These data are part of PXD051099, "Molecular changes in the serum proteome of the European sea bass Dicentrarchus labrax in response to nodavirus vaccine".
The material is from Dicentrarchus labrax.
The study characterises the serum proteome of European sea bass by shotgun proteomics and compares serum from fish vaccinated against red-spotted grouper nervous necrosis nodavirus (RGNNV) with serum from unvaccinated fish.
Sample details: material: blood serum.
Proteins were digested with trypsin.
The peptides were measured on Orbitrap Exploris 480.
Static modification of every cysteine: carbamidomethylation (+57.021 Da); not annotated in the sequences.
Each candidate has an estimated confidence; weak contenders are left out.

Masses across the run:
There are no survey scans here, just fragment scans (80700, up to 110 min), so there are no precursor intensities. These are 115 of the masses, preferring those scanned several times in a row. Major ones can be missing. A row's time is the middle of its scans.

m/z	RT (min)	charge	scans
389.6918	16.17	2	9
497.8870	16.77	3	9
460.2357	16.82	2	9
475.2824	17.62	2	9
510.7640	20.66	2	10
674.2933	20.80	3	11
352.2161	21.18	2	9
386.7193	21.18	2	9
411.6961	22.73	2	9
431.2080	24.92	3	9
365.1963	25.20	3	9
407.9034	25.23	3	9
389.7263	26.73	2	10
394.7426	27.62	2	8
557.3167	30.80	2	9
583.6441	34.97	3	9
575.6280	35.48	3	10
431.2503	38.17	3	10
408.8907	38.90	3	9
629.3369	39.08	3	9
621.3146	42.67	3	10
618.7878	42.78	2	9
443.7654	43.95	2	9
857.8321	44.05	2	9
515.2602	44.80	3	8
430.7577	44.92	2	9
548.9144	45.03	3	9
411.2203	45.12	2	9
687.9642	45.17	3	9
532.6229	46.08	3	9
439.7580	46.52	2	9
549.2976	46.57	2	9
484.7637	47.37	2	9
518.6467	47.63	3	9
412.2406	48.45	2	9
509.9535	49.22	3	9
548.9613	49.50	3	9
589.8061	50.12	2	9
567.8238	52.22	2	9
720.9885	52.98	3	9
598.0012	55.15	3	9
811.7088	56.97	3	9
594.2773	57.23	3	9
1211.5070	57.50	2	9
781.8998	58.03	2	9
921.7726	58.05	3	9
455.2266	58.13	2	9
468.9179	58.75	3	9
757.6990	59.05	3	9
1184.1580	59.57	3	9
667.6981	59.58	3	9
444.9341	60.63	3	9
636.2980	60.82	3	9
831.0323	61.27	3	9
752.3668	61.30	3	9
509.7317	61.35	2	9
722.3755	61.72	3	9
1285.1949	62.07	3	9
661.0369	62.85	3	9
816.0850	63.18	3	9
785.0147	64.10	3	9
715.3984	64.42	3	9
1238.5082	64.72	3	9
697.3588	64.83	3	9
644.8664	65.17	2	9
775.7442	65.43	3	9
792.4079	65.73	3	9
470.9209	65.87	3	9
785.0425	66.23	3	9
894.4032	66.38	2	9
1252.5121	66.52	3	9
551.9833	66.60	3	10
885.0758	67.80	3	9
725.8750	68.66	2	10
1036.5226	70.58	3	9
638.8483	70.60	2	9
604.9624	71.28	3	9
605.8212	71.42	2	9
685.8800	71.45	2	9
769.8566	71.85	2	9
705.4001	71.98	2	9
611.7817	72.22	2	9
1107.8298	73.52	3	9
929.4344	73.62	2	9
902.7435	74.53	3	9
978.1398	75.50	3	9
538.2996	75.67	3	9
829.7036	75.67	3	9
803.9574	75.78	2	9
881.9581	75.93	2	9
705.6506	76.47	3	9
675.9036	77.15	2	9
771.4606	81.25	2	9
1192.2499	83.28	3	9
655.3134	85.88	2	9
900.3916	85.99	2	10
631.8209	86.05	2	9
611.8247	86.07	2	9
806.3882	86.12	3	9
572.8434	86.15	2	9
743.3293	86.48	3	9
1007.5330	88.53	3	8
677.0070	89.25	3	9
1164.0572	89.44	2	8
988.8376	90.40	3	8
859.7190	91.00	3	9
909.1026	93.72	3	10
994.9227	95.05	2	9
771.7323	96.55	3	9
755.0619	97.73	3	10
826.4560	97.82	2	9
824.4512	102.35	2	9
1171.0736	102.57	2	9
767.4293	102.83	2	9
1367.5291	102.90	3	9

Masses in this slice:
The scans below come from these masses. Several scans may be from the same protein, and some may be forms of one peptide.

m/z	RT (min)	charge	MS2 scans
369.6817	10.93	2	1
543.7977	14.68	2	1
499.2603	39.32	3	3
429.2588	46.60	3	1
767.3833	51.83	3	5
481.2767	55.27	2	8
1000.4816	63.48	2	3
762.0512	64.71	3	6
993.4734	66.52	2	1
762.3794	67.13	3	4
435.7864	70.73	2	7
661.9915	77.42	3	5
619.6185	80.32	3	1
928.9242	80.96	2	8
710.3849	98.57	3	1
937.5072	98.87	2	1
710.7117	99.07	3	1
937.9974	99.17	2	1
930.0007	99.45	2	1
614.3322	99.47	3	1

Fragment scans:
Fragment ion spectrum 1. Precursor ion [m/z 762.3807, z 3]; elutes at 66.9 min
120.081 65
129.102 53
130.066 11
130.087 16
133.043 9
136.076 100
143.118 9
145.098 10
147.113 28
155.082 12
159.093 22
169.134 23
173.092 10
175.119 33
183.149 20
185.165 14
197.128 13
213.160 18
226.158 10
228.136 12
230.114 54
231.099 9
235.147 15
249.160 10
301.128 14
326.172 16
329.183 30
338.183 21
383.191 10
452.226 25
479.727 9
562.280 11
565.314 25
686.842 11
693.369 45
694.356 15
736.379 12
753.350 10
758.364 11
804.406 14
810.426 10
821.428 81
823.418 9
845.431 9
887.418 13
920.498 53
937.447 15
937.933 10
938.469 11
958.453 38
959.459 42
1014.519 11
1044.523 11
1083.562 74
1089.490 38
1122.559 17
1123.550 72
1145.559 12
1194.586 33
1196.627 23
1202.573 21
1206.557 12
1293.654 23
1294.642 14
Matches:
* ATKENVDQ[+0.9840]AMIYVQQINYR [85%]
* ATKEN[+0.9840]VDQAMIYVQQINYR [10%]
Same sequence; the site is what is uncertain.
Peak identities, assuming the first:
175.119  y(1)
338.183  y(2)
452.226  y(3)
565.314  y(4)
693.369  y(5)
821.428  y(6)
920.498  y(7)
1083.562  y(8)
1196.627  y(9)
173.092  b(2)
758.364  b(7)
887.418  b(8)
958.453  b(9)
479.727  b(9) 2+
1089.490  b(10)
1202.573  b(11)
804.406  y(6)-NH3
155.082  b(2)-H2O
145.098  a(2)
228.136  int. VQ
136.076  immonium Y
959.459  b(9) 13C

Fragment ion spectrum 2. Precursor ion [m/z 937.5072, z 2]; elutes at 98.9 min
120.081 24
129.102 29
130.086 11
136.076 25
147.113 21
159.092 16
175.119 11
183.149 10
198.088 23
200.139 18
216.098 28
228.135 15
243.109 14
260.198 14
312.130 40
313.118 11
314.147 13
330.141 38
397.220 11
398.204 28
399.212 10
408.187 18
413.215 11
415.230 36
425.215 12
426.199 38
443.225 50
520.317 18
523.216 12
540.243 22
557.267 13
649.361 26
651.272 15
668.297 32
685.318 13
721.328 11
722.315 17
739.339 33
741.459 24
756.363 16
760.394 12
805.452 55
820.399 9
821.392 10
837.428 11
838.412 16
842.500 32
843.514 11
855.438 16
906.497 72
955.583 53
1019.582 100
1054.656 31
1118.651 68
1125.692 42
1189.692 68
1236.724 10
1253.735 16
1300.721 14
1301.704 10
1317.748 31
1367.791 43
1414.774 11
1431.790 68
Matches:
* GGTNINQAVLTGVEM[+15.9949]LLK [99%]
Peak identities:
147.113  y(1)
260.198  y(2)
520.317  y(4)
649.361  y(5)
805.452  y(7)
906.497  y(8)
1019.582  y(9)
1118.651  y(10)
1189.692  y(11)
1317.748  y(12)
1431.790  y(13)
216.098  b(3)
330.141  b(4)
443.225  b(5)
557.267  b(6)
756.363  b(8)
855.438  b(9)
129.102  y(1)-H2O
130.086  y(1)-NH3
842.500  y(8)-CH4SO
955.583  y(9)-CH4SO
1054.656  y(10)-CH4SO
1125.692  y(11)-CH4SO
1300.721  y(12)-NH3
1367.791  y(13)-CH4SO
1414.774  y(13)-NH3
198.088  b(3)-H2O
312.130  b(4)-H2O
313.118  b(4)-NH3
425.215  b(5)-H2O
426.199  b(5)-NH3
540.243  b(6)-NH3
668.297  b(7)-NH3
739.339  b(8)-NH3
837.428  b(9)-H2O
838.412  b(9)-NH3
415.230  a(5)
200.139  int. NI-CO
228.135  int. NI
243.109  int. NQ
314.147  int. NQA
413.215  int. NQAV

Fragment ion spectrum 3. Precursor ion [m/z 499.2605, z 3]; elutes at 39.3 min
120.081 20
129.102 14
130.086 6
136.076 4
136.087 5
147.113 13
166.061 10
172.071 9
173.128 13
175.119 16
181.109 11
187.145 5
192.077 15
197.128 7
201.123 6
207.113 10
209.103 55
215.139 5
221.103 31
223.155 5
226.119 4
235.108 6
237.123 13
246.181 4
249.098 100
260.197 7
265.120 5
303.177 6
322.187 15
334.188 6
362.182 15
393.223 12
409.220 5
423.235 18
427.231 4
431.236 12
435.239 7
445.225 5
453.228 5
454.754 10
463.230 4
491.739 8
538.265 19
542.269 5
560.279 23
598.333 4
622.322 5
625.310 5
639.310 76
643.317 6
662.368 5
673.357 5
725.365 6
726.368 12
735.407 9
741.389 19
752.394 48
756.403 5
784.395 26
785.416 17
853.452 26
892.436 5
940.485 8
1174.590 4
Matches:
* AHISFSPT[-18.0106]LEQQR [90%]
Peak identities:
175.119  y(1)
303.177  y(2)
431.236  y(3)
560.279  y(4)
673.357  y(5)
756.403  y(6)
853.452  y(7)
427.231  y(7) 2+
940.485  y(8)
1174.590  y(10)
209.103  b(2)
322.187  b(3)
409.220  b(4)
643.317  b(6)
542.269  y(4)-H2O
625.310  b(6)-H2O
181.109  a(2)
120.081  immonium F

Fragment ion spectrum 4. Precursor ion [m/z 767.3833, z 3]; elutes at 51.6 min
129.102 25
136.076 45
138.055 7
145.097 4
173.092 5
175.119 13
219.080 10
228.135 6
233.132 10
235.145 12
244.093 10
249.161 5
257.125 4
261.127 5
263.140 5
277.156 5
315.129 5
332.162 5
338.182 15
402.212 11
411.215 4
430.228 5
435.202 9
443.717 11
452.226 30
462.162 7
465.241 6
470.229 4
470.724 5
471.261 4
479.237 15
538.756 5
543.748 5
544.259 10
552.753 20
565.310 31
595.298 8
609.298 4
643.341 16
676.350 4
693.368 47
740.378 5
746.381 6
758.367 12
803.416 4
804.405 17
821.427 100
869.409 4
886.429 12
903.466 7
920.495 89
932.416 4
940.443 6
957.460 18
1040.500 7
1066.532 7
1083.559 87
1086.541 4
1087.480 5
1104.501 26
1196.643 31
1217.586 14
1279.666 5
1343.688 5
Compared with scan 1, the neutral mass is about 15.01 Da heavier. The peaks in common include scan 1's y(2), y(3), y(4), y(5), y(6), y(7), y(8) and y(9). Shifted by that mass: scan 1's b(10) to 1104.501, b(11) to 1217.586.
Matches:
* ATKENVDQAM[+15.9949]IYVQQINYR [99%]
Peak identities:
175.119  y(1)
338.182  y(2)
452.226  y(3)
565.310  y(4)
693.368  y(5)
821.427  y(6)
411.215  y(6) 2+
920.495  y(7)
1083.559  y(8)
1196.643  y(9)
1343.688  y(10)
173.092  b(2)
430.228  b(4)
643.341  b(6)
758.367  b(7)
886.429  b(8)
443.717  b(8) 2+
957.460  b(9)
479.237  b(9) 2+
1104.501  b(10)
552.753  b(10) 2+
1217.586  b(11)
609.298  b(11) 2+
435.202  y(3)-NH3
903.466  y(7)-NH3
1066.532  y(8)-NH3
869.409  b(8)-NH3
940.443  b(9)-NH3
470.229  b(9)-H2O 2+
470.724  b(9)-NH3 2+
1040.500  b(10)-CH4SO
1087.480  b(10)-NH3
543.748  b(10)-H2O 2+
145.097  a(2)
219.080  int. AM[+15.9949]
228.135  int. VQ
233.132  int. M[+15.9949]I-CO
235.145  int. YV-CO
244.093  int. EN
249.161  int. IY-CO
257.125  int. QQ
261.127  int. M[+15.9949]I
263.140  int. YV
277.156  int. IY
315.129  int. DQA
332.162  int. AM[+15.9949]I
136.076  immonium Y

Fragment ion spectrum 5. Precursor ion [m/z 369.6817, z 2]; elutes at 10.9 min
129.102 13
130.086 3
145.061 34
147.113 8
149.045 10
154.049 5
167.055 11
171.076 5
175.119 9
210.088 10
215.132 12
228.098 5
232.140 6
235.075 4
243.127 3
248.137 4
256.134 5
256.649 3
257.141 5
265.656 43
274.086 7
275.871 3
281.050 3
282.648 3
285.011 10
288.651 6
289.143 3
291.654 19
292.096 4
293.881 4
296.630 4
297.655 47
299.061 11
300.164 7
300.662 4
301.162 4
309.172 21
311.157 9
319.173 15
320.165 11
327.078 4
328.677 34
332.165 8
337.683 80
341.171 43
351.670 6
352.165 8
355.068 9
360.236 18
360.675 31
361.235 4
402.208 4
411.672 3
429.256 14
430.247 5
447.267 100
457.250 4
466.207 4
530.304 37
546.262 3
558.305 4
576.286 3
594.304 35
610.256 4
Matches:
* GSM[+15.9949]SGRK [98%]
Peak identities:
147.113  y(1)
360.236  y(3)
447.267  y(4)
594.304  y(5)
297.655  y(5) 2+
341.171  y(6) 2+
145.061  b(2)
292.096  b(3)
296.630  b(6) 2+
129.102  y(1)-H2O
130.086  y(1)-NH3
429.256  y(4)-H2O
215.132  y(4)-H2O 2+
530.304  y(5)-CH4SO
576.286  y(5)-H2O
265.656  y(5)-CH4SO 2+
288.651  y(5)-H2O 2+
289.143  y(5)-NH3 2+
309.172  y(6)-CH4SO 2+
332.165  y(6)-H2O 2+
228.098  b(3)-CH4SO
274.086  b(3)-H2O
337.683  p-CH4SO 2+
360.675  p-H2O 2+
235.075  int. SM[+15.9949]
301.162  int. SGR

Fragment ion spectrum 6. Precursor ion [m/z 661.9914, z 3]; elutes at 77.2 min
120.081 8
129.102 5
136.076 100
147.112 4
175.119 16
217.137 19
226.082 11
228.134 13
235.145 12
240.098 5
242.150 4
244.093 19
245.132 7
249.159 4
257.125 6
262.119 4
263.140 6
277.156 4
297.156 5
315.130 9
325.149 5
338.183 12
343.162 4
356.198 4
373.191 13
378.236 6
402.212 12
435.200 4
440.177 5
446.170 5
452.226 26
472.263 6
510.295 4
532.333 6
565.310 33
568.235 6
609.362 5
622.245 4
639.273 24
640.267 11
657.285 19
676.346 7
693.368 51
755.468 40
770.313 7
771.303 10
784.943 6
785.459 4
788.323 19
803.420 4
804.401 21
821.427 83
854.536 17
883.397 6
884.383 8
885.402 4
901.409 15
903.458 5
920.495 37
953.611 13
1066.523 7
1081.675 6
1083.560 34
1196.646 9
Compared with scan 1, this peptide measures about 301.17 Da lighter. The peaks in common include that scan's y(2), y(3), y(4), y(5), y(6), y(7), y(8) and y(9). Shifted by that mass: scan 1's b(9) to 657.285 (b(6) here), b(10) to 788.323 (b(7) here), b(11) to 901.409 (b(8) here).
Matches:
* ENVDQAMIYVQQINYR [99%]
Peak identities:
175.119  y(1)
338.183  y(2)
452.226  y(3)
565.310  y(4)
693.368  y(5)
821.427  y(6)
920.495  y(7)
1083.560  y(8)
1196.646  y(9)
244.093  b(2)
343.162  b(3)
657.285  b(6)
788.323  b(7)
901.409  b(8)
435.200  y(3)-NH3
676.346  y(5)-NH3
804.401  y(6)-NH3
1066.523  y(8)-NH3
226.082  b(2)-H2O
325.149  b(3)-H2O
440.177  b(4)-H2O
568.235  b(5)-H2O
639.273  b(6)-H2O
770.313  b(7)-H2O
771.303  b(7)-NH3
883.397  b(8)-H2O
884.383  b(8)-NH3
217.137  int. MI-CO
228.134  int. VQ
235.145  int. YV-CO
242.150  int. QI
245.132  int. MI
249.159  int. IY-CO
257.125  int. QQ
263.140  int. YV
277.156  int. IY
315.130  int. DQA
446.170  int. DQAM
136.076  immonium Y

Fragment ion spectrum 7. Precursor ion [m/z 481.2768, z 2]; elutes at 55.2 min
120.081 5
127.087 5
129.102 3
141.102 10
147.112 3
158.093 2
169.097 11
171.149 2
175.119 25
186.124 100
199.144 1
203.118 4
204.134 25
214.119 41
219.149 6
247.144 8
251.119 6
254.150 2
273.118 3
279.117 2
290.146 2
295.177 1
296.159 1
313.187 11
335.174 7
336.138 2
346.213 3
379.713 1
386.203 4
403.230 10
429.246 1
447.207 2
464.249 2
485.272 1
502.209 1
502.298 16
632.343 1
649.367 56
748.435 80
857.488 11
Matches:
* NVVFVIDR [99%]
Peak identities:
175.119  y(1)
290.146  y(2)
403.230  y(3)
502.298  y(4)
649.367  y(5)
748.435  y(6)
214.119  b(2)
313.187  b(3)
158.093  y(1)-NH3
273.118  y(2)-NH3
386.203  y(3)-NH3
485.272  y(4)-NH3
632.343  y(5)-NH3
295.177  b(3)-H2O
296.159  b(3)-NH3
186.124  a(2)
171.149  int. VV-CO
199.144  int. VV
219.149  int. VF-CO
247.144  int. VF
346.213  int. VVF
120.081  immonium F

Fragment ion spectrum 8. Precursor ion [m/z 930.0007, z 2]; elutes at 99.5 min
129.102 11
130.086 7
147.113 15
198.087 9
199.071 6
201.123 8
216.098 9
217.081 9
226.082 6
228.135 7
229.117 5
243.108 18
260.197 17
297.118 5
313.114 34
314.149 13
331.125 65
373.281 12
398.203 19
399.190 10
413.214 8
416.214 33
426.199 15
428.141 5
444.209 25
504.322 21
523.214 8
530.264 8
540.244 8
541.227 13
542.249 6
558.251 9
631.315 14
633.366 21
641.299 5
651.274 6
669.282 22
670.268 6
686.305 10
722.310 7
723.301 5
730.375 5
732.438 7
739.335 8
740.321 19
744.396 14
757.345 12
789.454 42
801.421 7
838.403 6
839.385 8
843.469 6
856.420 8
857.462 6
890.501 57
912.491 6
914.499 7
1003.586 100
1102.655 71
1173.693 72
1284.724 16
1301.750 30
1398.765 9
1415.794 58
Matches:
* GGTDINQAVLTGVEMLLK [99%]
Peak identities:
147.113  y(1)
260.197  y(2)
373.281  y(3)
504.322  y(4)
633.366  y(5)
732.438  y(6)
789.454  y(7)
890.501  y(8)
1003.586  y(9)
1102.655  y(10)
1173.693  y(11)
1301.750  y(12)
1415.794  y(13)
216.098  b(3)
331.125  b(4)
444.209  b(5)
558.251  b(6)
686.305  b(7)
757.345  b(8)
856.420  b(9)
129.102  y(1)-H2O
130.086  y(1)-NH3
1284.724  y(12)-NH3
1398.765  y(13)-NH3
198.087  b(3)-H2O
313.114  b(4)-H2O
426.199  b(5)-H2O
540.244  b(6)-H2O
541.227  b(6)-NH3
669.282  b(7)-NH3
739.335  b(8)-H2O
740.321  b(8)-NH3
838.403  b(9)-H2O
839.385  b(9)-NH3
416.214  a(5)
199.071  int. TD-H2O
201.123  int. DI-CO
217.081  int. TD
228.135  int. IN
229.117  int. DI
243.108  int. NQ
413.214  int. NQAV

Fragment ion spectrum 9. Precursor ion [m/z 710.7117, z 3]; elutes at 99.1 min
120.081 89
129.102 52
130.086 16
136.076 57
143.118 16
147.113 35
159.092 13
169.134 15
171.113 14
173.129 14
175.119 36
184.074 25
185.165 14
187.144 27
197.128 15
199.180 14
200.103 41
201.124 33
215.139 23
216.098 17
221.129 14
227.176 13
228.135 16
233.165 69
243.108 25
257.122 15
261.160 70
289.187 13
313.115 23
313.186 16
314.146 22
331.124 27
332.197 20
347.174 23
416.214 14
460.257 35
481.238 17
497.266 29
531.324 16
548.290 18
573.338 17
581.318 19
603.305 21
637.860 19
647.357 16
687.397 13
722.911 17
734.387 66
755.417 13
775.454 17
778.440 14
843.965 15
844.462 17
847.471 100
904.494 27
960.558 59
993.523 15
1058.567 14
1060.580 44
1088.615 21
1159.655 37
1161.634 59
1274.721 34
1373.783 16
Compared with scan 8, this peptide measures about 271.13 Da heavier. Shared peaks include scan 8's b(3) and b(4). Shifted by that mass: scan 8's y(2) to 531.324 (y(4) here), y(4) to 775.454 (y(6) here), y(5) to 904.494 (y(7) here), y(7) to 1060.580 (y(9) here), y(8) to 1161.634 (y(10) here).
Matches:
* GGTDINQAVLTGVEMLLKDR [99%]
Peak identities:
175.119  y(1)
531.324  y(4)
775.454  y(6)
904.494  y(7)
1060.580  y(9)
1161.634  y(10)
581.318  y(10) 2+
1274.721  y(11)
637.860  y(11) 2+
1373.783  y(12)
687.397  y(12) 2+
722.911  y(13) 2+
843.965  y(15) 2+
216.098  b(3)
331.124  b(4)
778.440  y(14)-NH3 2+
313.115  b(4)-H2O
314.146  int. NQA
844.462  y(15) 2+ 13C
Probable second peptide in the scan: IFAQIISVCVAAK [z=2] - y(1) 147.113, b(2) 261.160, y(3) 289.187, b(3) 332.197, b(4) 460.257, y(5) 548.290, b(5) 573.338, y(6) 647.357, y(7) 734.387, y(8) 847.471, y(9) 960.558, y(10) 1088.615, y(11) 1159.655

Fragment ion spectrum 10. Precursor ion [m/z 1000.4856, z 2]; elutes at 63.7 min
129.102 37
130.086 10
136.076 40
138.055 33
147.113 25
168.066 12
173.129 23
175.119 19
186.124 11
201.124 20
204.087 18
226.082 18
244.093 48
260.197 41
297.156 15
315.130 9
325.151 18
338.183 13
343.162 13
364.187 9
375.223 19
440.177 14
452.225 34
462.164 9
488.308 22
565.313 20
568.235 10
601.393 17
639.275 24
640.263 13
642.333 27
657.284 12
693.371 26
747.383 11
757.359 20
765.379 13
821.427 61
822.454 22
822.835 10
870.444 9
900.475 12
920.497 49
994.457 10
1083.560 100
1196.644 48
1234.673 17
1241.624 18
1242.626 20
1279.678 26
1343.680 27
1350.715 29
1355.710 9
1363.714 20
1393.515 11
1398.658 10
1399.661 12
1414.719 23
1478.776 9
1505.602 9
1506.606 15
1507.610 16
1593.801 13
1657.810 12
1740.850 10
Against scan 6, the neutral mass is about 16.00 Da heavier. Recurring here: that scan's y(2), y(3), y(4), y(5), y(6), y(7), y(8) and y(9).
Matches:
* ENVDQAM[+15.9949]IYVQQINYR [99%]
Peak identities:
175.119  y(1)
338.183  y(2)
452.225  y(3)
565.313  y(4)
693.371  y(5)
821.427  y(6)
920.497  y(7)
1083.560  y(8)
1196.644  y(9)
1343.680  y(10)
1414.719  y(11)
1657.810  y(13)
244.093  b(2)
343.162  b(3)
657.284  b(6)
1279.678  y(10)-CH4SO
1350.715  y(11)-CH4SO
1478.776  y(12)-CH4SO
1593.801  y(13)-CH4SO
226.082  b(2)-H2O
325.151  b(3)-H2O
440.177  b(4)-H2O
568.235  b(5)-H2O
639.275  b(6)-H2O
640.263  b(6)-NH3
315.130  int. DQA
462.164  int. DQAM[+15.9949]
136.076  immonium Y

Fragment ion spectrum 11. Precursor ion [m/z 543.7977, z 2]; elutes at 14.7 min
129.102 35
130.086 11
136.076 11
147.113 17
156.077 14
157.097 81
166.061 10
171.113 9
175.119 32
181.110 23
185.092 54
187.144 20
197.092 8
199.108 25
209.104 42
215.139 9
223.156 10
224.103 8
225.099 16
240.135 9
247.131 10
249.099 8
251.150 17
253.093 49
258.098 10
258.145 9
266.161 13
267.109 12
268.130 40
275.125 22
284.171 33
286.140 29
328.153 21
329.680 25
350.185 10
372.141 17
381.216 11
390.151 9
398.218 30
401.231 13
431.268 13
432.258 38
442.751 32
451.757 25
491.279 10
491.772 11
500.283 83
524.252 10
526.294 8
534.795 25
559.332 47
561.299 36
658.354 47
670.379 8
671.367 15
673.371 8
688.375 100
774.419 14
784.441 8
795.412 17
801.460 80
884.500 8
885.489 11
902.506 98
Matches:
* SPTLEQQRK [99%]
Peak identities:
147.113  y(1)
559.332  y(4)
688.375  y(5)
801.460  y(6)
401.231  y(6) 2+
902.506  y(7)
451.757  y(7) 2+
500.283  y(8) 2+
185.092  b(2)
286.140  b(3)
129.102  y(1)-H2O
130.086  y(1)-NH3
884.500  y(7)-H2O
442.751  y(7)-H2O 2+
491.279  y(8)-H2O 2+
491.772  y(8)-NH3 2+
268.130  b(3)-H2O
381.216  b(4)-H2O
157.097  a(2)
258.145  a(3)
534.795  p-H2O 2+
171.113  int. PT-CO
187.144  int. TL-CO
199.108  int. PT
215.139  int. TL

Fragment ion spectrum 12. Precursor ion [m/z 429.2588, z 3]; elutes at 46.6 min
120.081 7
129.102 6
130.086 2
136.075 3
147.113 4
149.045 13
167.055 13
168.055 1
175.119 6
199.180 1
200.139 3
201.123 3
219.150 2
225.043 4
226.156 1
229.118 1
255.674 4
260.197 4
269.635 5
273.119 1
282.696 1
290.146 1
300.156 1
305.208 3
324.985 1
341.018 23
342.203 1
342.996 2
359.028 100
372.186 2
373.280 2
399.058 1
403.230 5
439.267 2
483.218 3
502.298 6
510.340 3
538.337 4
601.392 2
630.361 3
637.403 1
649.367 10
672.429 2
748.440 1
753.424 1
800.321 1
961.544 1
Against scan 7, the neutral mass is about 324.22 Da heavier. Shared peaks include that scan's y(1), y(2), y(3), y(4), y(5) and y(6). Shifted by that mass: scan 7's b(2) to 538.337 (b(5) here), b(3) to 637.403 (b(6) here).
Matches:
* VPKNVVFVIDR [99%]
Peak identities:
175.119  y(1)
290.146  y(2)
403.230  y(3)
502.298  y(4)
649.367  y(5)
748.440  y(6)
961.544  y(8)
439.267  b(4)
538.337  b(5)
637.403  b(6)
273.119  y(2)-NH3
510.340  a(5)
120.081  immonium F

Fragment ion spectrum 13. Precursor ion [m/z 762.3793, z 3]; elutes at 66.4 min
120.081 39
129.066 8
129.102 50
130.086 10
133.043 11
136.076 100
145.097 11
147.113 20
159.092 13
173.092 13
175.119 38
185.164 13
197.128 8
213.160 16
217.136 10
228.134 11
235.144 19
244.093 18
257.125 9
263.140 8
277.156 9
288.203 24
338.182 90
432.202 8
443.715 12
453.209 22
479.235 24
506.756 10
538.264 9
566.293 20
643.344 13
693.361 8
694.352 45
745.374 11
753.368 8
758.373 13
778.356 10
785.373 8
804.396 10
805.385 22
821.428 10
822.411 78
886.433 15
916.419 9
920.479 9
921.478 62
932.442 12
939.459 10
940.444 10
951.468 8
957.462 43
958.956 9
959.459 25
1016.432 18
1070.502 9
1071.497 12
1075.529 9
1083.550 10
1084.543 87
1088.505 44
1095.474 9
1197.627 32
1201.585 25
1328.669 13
Same precursor as scan 1 and at about the same time. A modification may sit on another residue here, which would move the fragments between the two sites. Shared peaks include that scan's b(2), b(7), y(1) and y(2).
Matches:
* ATKENVDQAMIYVQQIN[+0.9840]YR [99%]
Peak identities:
175.119  y(1)
338.182  y(2)
453.209  y(3)
566.293  y(4)
694.352  y(5)
822.411  y(6)
921.478  y(7)
1084.543  y(8)
1197.627  y(9)
1328.669  y(10)
173.092  b(2)
643.344  b(6)
758.373  b(7)
886.433  b(8)
443.715  b(8) 2+
957.462  b(9)
479.235  b(9) 2+
1088.505  b(10)
1201.585  b(11)
805.385  y(6)-NH3
939.459  b(9)-H2O
940.444  b(9)-NH3
1070.502  b(10)-H2O
145.097  a(2)
228.134  int. VQ
235.144  int. YV-CO
244.093  int. EN
257.125  int. QQ
263.140  int. YV
277.156  int. IY
136.076  immonium Y
1071.497  b(10)-H2O 13C

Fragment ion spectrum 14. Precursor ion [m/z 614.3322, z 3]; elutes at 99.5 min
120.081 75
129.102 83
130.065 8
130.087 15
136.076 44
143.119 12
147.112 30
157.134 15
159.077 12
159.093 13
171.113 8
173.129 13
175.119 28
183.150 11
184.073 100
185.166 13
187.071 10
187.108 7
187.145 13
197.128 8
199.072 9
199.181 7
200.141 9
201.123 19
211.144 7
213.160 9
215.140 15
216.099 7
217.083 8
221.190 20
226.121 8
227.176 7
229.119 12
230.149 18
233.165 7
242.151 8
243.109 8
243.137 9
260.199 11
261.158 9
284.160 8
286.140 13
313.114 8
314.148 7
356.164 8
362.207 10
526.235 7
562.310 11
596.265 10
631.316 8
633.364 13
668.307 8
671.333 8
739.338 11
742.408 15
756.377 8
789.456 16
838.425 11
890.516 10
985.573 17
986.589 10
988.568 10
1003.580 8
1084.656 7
Compared with scan 8, the neutral mass is about 18.01 Da lighter. The peaks in common include scan 8's b(3), y(1), y(2), y(5), y(7), y(8) and y(9). Moved by the same mass: that scan's b(4) to 313.114, b(7) to 668.307, b(8) to 739.338.
Matches:
* GGTD[-18.0106]INQAVLTGVEMLLK [60%]
* GGT[-18.0106]DINQAVLTGVEMLLK [15%]
* GGTDINQAVLT[-18.0106]GVEMLLK [10%]
Same sequence; the site is what is uncertain.
Peak identities, assuming the first:
147.112  y(1)
260.199  y(2)
187.145  y(3) 2+
633.364  y(5)
789.456  y(7)
890.516  y(8)
1003.580  y(9)
216.099  b(3)
313.114  b(4)
668.307  b(7)
739.338  b(8)
129.102  y(1)-H2O
130.087  y(1)-NH3
985.573  y(9)-H2O
1084.656  y(10)-H2O

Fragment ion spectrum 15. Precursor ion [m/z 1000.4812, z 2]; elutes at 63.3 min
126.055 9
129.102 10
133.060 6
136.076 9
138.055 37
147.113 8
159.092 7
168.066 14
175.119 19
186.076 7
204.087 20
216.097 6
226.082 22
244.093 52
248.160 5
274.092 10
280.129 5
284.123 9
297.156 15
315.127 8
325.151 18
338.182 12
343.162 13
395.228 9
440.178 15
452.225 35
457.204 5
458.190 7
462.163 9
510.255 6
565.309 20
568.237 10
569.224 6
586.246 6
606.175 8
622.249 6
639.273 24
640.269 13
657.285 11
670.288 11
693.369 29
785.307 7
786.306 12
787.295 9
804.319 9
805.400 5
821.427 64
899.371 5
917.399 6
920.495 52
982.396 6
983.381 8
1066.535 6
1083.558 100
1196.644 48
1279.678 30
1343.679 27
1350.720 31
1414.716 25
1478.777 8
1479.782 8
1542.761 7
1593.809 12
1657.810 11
The same precursor as scan 10 and at about the same time. The peaks in common include scan 10's y(5), y(6), y(7), y(8), y(9), y(10), y(11) and y(13).
Matches:
* ENVDQAM[+15.9949]IYVQQINYR [99%]
Peak identities:
175.119  y(1)
338.182  y(2)
452.225  y(3)
565.309  y(4)
693.369  y(5)
821.427  y(6)
920.495  y(7)
1083.558  y(8)
1196.644  y(9)
1343.679  y(10)
1414.716  y(11)
1542.761  y(12)
1657.810  y(13)
244.093  b(2)
343.162  b(3)
458.190  b(4)
586.246  b(5)
657.285  b(6)
804.319  b(7)
917.399  b(8)
1066.535  y(8)-NH3
1279.678  y(10)-CH4SO
1350.720  y(11)-CH4SO
1478.777  y(12)-CH4SO
1593.809  y(13)-CH4SO
226.082  b(2)-H2O
325.151  b(3)-H2O
440.178  b(4)-H2O
568.237  b(5)-H2O
569.224  b(5)-NH3
639.273  b(6)-H2O
786.306  b(7)-H2O
787.295  b(7)-NH3
216.097  a(2)
457.204  int. NVDQ
462.163  int. DQAM[+15.9949]
136.076  immonium Y
1479.782  y(12)-CH4SO 13C

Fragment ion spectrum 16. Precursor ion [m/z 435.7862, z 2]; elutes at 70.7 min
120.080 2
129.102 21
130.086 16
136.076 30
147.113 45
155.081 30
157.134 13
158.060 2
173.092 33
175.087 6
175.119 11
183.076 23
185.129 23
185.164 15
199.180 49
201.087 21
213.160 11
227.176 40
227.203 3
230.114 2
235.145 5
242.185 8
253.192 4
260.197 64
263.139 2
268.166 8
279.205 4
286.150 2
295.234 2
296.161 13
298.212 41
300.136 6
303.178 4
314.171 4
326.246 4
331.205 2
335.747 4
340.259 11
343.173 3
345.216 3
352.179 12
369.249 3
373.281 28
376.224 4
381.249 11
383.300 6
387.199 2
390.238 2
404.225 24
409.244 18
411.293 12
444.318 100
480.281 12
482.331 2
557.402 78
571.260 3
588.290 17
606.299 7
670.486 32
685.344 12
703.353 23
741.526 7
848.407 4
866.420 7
Matches:
* EALLAILK [99%]
Peak identities:
147.113  y(1)
260.197  y(2)
373.281  y(3)
444.318  y(4)
557.402  y(5)
279.205  y(5) 2+
670.486  y(6)
335.747  y(6) 2+
741.526  y(7)
201.087  b(2)
314.171  b(3)
129.102  y(1)-H2O
130.086  y(1)-NH3
242.185  y(2)-H2O
183.076  b(2)-H2O
296.161  b(3)-H2O
409.244  b(4)-H2O
480.281  b(5)-H2O
173.092  a(2)
157.134  int. AL-CO
185.129  int. AL
199.180  int. LL-CO
227.176  int. LL
298.212  int. ALL
369.249  int. ALLA

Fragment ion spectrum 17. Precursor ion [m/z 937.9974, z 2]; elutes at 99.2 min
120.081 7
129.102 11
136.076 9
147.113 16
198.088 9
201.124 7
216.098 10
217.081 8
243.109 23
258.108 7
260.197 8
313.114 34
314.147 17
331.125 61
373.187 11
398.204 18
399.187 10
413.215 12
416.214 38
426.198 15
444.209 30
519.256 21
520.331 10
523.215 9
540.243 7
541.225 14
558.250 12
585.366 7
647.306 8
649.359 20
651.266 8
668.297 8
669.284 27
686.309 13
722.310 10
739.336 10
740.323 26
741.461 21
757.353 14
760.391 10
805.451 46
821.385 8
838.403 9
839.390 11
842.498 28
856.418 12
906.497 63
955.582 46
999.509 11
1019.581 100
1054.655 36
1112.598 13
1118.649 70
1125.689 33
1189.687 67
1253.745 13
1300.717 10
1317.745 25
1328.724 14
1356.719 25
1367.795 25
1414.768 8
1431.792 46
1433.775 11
Relative to scan 8, the neutral mass is about 15.99 Da heavier. Recurring here: that scan's b(4), b(5), b(6), b(7), b(8), b(9), y(1) and y(2). Moved by the same mass: scan 8's y(5) to 649.359, y(7) to 805.451, y(8) to 906.497, y(9) to 1019.581, y(10) to 1118.649.
Matches:
* GGTDINQAVLTGVEM[+15.9949]LLK [99%]
Peak identities:
147.113  y(1)
260.197  y(2)
649.359  y(5)
805.451  y(7)
906.497  y(8)
1019.581  y(9)
1118.649  y(10)
1189.687  y(11)
1317.745  y(12)
1431.792  y(13)
216.098  b(3)
331.125  b(4)
444.209  b(5)
558.250  b(6)
686.309  b(7)
757.353  b(8)
856.418  b(9)
129.102  y(1)-H2O
842.498  y(8)-CH4SO
955.582  y(9)-CH4SO
1054.655  y(10)-CH4SO
1125.689  y(11)-CH4SO
1253.745  y(12)-CH4SO
1300.717  y(12)-NH3
1367.795  y(13)-CH4SO
1414.768  y(13)-NH3
198.088  b(3)-H2O
313.114  b(4)-H2O
426.198  b(5)-H2O
540.243  b(6)-H2O
541.225  b(6)-NH3
668.297  b(7)-H2O
669.284  b(7)-NH3
739.336  b(8)-H2O
740.323  b(8)-NH3
838.403  b(9)-H2O
839.390  b(9)-NH3
416.214  a(5)
217.081  int. TD
243.109  int. NQ
314.147  int. NQA
413.215  int. NQAV
Probable second peptide in the scan: VSDGRLEIELPFPFQQ [z=2] - y(4) 519.256, b(9) 999.509, b(10) 1112.598, b(12) 1356.719

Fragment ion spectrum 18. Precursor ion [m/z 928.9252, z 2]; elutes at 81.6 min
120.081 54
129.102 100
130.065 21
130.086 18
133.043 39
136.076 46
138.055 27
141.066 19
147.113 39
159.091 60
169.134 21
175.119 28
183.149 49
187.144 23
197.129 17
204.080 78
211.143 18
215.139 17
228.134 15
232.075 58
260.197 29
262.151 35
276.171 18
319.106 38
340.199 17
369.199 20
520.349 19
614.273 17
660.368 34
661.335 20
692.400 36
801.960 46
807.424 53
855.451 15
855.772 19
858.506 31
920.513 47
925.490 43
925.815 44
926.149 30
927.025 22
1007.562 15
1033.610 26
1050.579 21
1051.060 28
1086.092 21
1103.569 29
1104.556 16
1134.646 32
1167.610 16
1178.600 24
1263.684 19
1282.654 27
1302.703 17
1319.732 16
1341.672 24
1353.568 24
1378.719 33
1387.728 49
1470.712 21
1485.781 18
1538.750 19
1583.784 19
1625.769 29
Matches:
* CASCDETLIDGDFIIK [99%]
Peak identities:
147.113  y(1)
260.197  y(2)
520.349  y(4)
692.400  y(6)
807.424  y(7)
920.513  y(8)
1033.610  y(9)
1134.646  y(10)
1263.684  y(11)
1378.719  y(12)
1538.750  y(13)
1625.769  y(14)
232.075  b(2)
319.106  b(3)
129.102  y(1)-H2O
130.086  y(1)-NH3
133.043  a(1)
204.080  a(2)
120.081  immonium F

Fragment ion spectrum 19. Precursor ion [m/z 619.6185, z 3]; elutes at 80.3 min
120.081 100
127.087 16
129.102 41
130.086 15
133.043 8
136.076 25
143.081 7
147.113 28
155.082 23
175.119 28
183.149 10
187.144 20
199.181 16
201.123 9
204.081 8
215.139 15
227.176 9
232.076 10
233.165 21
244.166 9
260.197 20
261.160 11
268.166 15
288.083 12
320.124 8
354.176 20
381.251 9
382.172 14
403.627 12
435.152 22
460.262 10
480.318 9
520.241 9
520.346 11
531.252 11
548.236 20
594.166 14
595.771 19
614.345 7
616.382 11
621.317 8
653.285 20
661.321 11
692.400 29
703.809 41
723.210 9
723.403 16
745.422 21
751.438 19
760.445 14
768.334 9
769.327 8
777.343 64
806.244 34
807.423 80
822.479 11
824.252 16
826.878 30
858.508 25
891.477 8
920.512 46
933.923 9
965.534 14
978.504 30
The same neutral mass as scan 18, in a different charge state. The peaks in common include scan 18's b(2), y(1), y(2), y(4), y(6), y(7) and y(8).
Matches:
* CASCDETLIDGDFIIK [99%]
Peak identities:
147.113  y(1)
260.197  y(2)
187.144  y(3) 2+
520.346  y(4)
692.400  y(6)
807.423  y(7)
920.512  y(8)
232.076  b(2)
594.166  b(5)
723.210  b(6)
824.252  b(7)
129.102  y(1)-H2O
130.086  y(1)-NH3
806.244  b(7)-H2O
133.043  a(1)
204.081  a(2)
288.083  int. DGD
320.124  int. GDF
435.152  int. DGDF
120.081  immonium F

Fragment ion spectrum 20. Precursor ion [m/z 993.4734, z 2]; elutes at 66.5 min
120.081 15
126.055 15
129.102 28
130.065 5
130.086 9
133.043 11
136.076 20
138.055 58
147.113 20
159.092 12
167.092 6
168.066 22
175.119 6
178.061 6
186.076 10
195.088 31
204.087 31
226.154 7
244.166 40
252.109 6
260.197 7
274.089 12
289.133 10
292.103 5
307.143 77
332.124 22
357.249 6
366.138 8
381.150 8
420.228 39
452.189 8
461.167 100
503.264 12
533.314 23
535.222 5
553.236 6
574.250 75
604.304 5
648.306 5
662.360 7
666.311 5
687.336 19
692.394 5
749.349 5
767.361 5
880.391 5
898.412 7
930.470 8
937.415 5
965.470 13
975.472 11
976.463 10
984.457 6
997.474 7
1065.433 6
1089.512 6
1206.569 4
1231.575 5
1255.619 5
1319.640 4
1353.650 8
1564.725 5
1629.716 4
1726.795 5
Matches:
* KCASCDETLIDGDFIIK at M+1 [75%]
Peak identities:
147.113  y(1)
260.197  y(2)
692.394  y(6)
289.133  b(2)
1065.433  b(9)
129.102  y(1)-H2O
130.086  y(1)-NH3
984.457  p-NH3 2+
120.081  immonium F
133.043  immonium C(cam)

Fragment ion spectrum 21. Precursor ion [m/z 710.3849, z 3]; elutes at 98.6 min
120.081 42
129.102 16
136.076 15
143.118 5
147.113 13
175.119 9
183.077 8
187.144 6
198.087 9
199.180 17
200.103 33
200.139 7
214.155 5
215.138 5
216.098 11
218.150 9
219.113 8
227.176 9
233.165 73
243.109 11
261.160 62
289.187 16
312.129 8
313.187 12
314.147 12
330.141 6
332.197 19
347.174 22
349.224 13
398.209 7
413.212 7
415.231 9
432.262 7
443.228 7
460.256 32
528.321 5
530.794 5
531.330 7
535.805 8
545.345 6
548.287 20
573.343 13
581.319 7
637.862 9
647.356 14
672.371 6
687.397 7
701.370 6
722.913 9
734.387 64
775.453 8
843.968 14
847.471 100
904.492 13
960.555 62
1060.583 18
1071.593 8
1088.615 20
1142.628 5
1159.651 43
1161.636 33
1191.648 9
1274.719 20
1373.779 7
Against scan 2, this peptide measures about 255.13 Da heavier. The peaks in common include scan 2's b(3), b(4) and b(5). Shifted by that mass: scan 2's y(4) to 775.453 (y(6) here), y(5) to 904.492 (y(7) here), y(7) to 1060.583 (y(9) here), y(8) to 1161.636 (y(10) here), y(9) to 1274.719 (y(11) here).
Matches:
* GGTNINQAVLTGVEMLLKDR [99%]
Peak identities:
175.119  y(1)
531.330  y(4)
775.453  y(6)
904.492  y(7)
1060.583  y(9)
530.794  y(9) 2+
1161.636  y(10)
581.319  y(10) 2+
1274.719  y(11)
637.862  y(11) 2+
1373.779  y(12)
687.397  y(12) 2+
722.913  y(13) 2+
843.968  y(15) 2+
672.371  y(18) 3+
216.098  b(3)
330.141  b(4)
443.228  b(5)
198.087  b(3)-H2O
312.129  b(4)-H2O
415.231  a(5)
Probable second peptide in the scan: IFAQIISVCVAAK [z=2] - y(1) 147.113, y(2) 218.150, b(2) 261.160, y(3) 289.187, b(3) 332.197, b(4) 460.256, y(5) 548.287, b(5) 573.343, y(6) 647.356, y(7) 734.387, y(8) 847.471, y(9) 960.555, y(10) 1088.615, y(11) 1159.651

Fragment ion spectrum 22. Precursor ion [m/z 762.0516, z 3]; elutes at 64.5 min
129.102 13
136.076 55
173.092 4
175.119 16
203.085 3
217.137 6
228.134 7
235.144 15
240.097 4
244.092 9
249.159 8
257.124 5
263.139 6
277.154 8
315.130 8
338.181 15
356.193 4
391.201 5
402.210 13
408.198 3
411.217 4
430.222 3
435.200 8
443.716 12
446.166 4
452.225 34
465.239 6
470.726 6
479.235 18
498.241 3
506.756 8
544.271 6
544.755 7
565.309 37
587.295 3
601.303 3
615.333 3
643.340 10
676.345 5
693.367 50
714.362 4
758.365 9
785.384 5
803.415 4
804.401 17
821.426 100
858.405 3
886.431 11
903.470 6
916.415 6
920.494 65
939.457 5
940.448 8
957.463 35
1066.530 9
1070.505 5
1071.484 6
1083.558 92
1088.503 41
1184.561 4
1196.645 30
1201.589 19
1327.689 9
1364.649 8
Relative to scan 13, the neutral mass is about 0.98 Da lighter. Shared peaks include scan 13's b(8), b(8) 2+, b(9), b(9) 2+, b(10), b(11), y(1) and y(2). Moved by the same mass: scan 13's y(3) to 452.225, y(4) to 565.309, y(5) to 693.367, y(6) to 821.426, y(7) to 920.494.
Matches:
* ATKENVDQAMIYVQQINYR [99%]
Peak identities:
175.119  y(1)
338.181  y(2)
452.225  y(3)
565.309  y(4)
693.367  y(5)
821.426  y(6)
411.217  y(6) 2+
920.494  y(7)
1083.558  y(8)
1196.645  y(9)
1327.689  y(10)
173.092  b(2)
544.271  b(5)
643.340  b(6)
758.365  b(7)
886.431  b(8)
443.716  b(8) 2+
957.463  b(9)
479.235  b(9) 2+
1088.503  b(10)
544.755  b(10) 2+
1201.589  b(11)
601.303  b(11) 2+
1364.649  b(12)
435.200  y(3)-NH3
676.345  y(5)-NH3
804.401  y(6)-NH3
903.470  y(7)-NH3
1066.530  y(8)-NH3
939.457  b(9)-H2O
470.726  b(9)-NH3 2+
1071.484  b(10)-NH3
1184.561  b(11)-NH3
203.085  int. AM
228.134  int. VQ
235.144  int. YV-CO
244.092  int. EN
249.159  int. IY-CO
257.124  int. QQ
263.139  int. YV
277.154  int. IY
315.130  int. DQA
356.193  int. VQQ
408.198  int. MIY
446.166  int. DQAM
136.076  immonium Y

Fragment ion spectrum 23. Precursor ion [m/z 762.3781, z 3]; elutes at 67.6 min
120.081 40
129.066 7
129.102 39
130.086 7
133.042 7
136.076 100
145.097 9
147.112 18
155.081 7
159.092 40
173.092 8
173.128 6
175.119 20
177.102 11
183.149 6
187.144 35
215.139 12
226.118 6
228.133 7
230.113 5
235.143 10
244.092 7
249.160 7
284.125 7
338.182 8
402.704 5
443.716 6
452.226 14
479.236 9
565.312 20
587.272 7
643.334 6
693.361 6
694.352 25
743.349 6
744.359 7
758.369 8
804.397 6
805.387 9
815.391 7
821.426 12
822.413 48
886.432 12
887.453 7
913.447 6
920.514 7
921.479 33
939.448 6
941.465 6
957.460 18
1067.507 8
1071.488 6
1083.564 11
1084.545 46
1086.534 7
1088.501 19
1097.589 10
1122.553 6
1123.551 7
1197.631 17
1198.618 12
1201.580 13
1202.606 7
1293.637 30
Same precursor as scan 13. A modification may sit on another residue here, which would move the fragments between the two sites. Recurring here: scan 13's b(11), y(1), y(2), y(5), y(6), y(7), y(8) and y(9).
Matches:
* ATKENVDQAMIYVQQ[+0.9840]INYR [90%]
* ATKENVDQAMIYVQ[+0.9840]QINYR [5%]
Same sequence; the site is what is uncertain.
Peak identities, assuming the first:
175.119  y(1)
338.182  y(2)
452.226  y(3)
565.312  y(4)
694.352  y(5)
822.413  y(6)
921.479  y(7)
1084.545  y(8)
1197.631  y(9)
173.092  b(2)
643.334  b(6)
758.369  b(7)
886.432  b(8)
443.716  b(8) 2+
957.460  b(9)
479.236  b(9) 2+
1088.501  b(10)
1201.580  b(11)
805.387  y(6)-NH3
1067.507  y(8)-NH3
155.081  b(2)-H2O
939.448  b(9)-H2O
1071.488  b(10)-NH3
145.097  a(2)
228.133  int. VQ
244.092  int. EN
136.076  immonium Y

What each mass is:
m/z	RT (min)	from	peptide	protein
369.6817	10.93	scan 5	GSM[+15.9949]SGRK	Inter-alpha-trypsin inhibitor heavy chain H3 (A0A8P4KAF5)
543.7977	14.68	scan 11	SPTLEQQRK	Inter-alpha-trypsin inhibitor heavy chain H3 (A0A8P4KAF5)
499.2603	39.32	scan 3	AHISFSPT[-18.0106]LEQQR	Inter-alpha-trypsin inhibitor heavy chain H3 (A0A8P4KAF5)
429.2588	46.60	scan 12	VPKNVVFVIDR	Inter-alpha-trypsin inhibitor heavy chain H3 (A0A8P4KAF5)
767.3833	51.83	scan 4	ATKENVDQAM[+15.9949]IYVQQINYR	Inter-alpha-trypsin inhibitor heavy chain H3 (A0A8P4KAF5)
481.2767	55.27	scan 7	NVVFVIDR	Inter-alpha-trypsin inhibitor heavy chain H3 (A0A8P4KAF5)
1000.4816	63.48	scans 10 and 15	ENVDQAM[+15.9949]IYVQQINYR	Inter-alpha-trypsin inhibitor heavy chain H3 (A0A8P4KAF5)
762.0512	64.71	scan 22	ATKENVDQAMIYVQQINYR	Inter-alpha-trypsin inhibitor heavy chain H3 (A0A8P4KAF5)
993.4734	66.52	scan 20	KCASCDETLIDGDFIIK at M+1 (uncertain)	Inter-alpha-trypsin inhibitor heavy chain H3 (A0A8P4KAF5), if the peptide is right
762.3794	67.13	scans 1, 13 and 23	ATKENVDQAMIYVQQIN[+0.9840]YR	Inter-alpha-trypsin inhibitor heavy chain H3 (A0A8P4KAF5)
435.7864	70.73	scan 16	EALLAILK	Inter-alpha-trypsin inhibitor heavy chain H3 (A0A8P4KAF5)
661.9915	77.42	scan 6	ENVDQAMIYVQQINYR	Inter-alpha-trypsin inhibitor heavy chain H3 (A0A8P4KAF5)
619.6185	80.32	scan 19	CASCDETLIDGDFIIK	Inter-alpha-trypsin inhibitor heavy chain H3 (A0A8P4KAF5)
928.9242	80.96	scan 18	CASCDETLIDGDFIIK	Inter-alpha-trypsin inhibitor heavy chain H3 (A0A8P4KAF5)
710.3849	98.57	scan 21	GGTNINQAVLTGVEMLLKDR	Inter-alpha-trypsin inhibitor heavy chain H3 (A0A8P4KAF5)
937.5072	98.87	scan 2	GGTNINQAVLTGVEM[+15.9949]LLK	Inter-alpha-trypsin inhibitor heavy chain H3 (A0A8P4KAF5)
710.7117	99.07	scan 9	GGTDINQAVLTGVEMLLKDR	Inter-alpha-trypsin inhibitor heavy chain H3 (A0A8P4KAF5) (or a close relative)
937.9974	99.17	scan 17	GGTDINQAVLTGVEM[+15.9949]LLK	Inter-alpha-trypsin inhibitor heavy chain H3 (A0A8P4KAF5) (or a close relative)
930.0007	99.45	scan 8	GGTDINQAVLTGVEMLLK	Inter-alpha-trypsin inhibitor heavy chain H3 (A0A8P4KAF5) (or a close relative)
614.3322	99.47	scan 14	GGTD[-18.0106]INQAVLTGVEMLLK (site uncertain)	Inter-alpha-trypsin inhibitor heavy chain H3 (A0A8P4KAF5) (or a close relative)

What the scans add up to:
- Scans 1, 2, 3, 4, 5, 6, 7, 8, 9, 10, 11, 12, 13, 14, 15, 16, 17, 18, 19, 21, 22 and 23: 13 peptides of Inter-alpha-trypsin inhibitor heavy chain H3 (A0A8P4KAF5). These scans cover residues 235-264, 295-305, 307-313, 319-326 and 353-391 of its 890 residues. 2 of the peptides could also come from a close relative. Scan 20 may belong here too.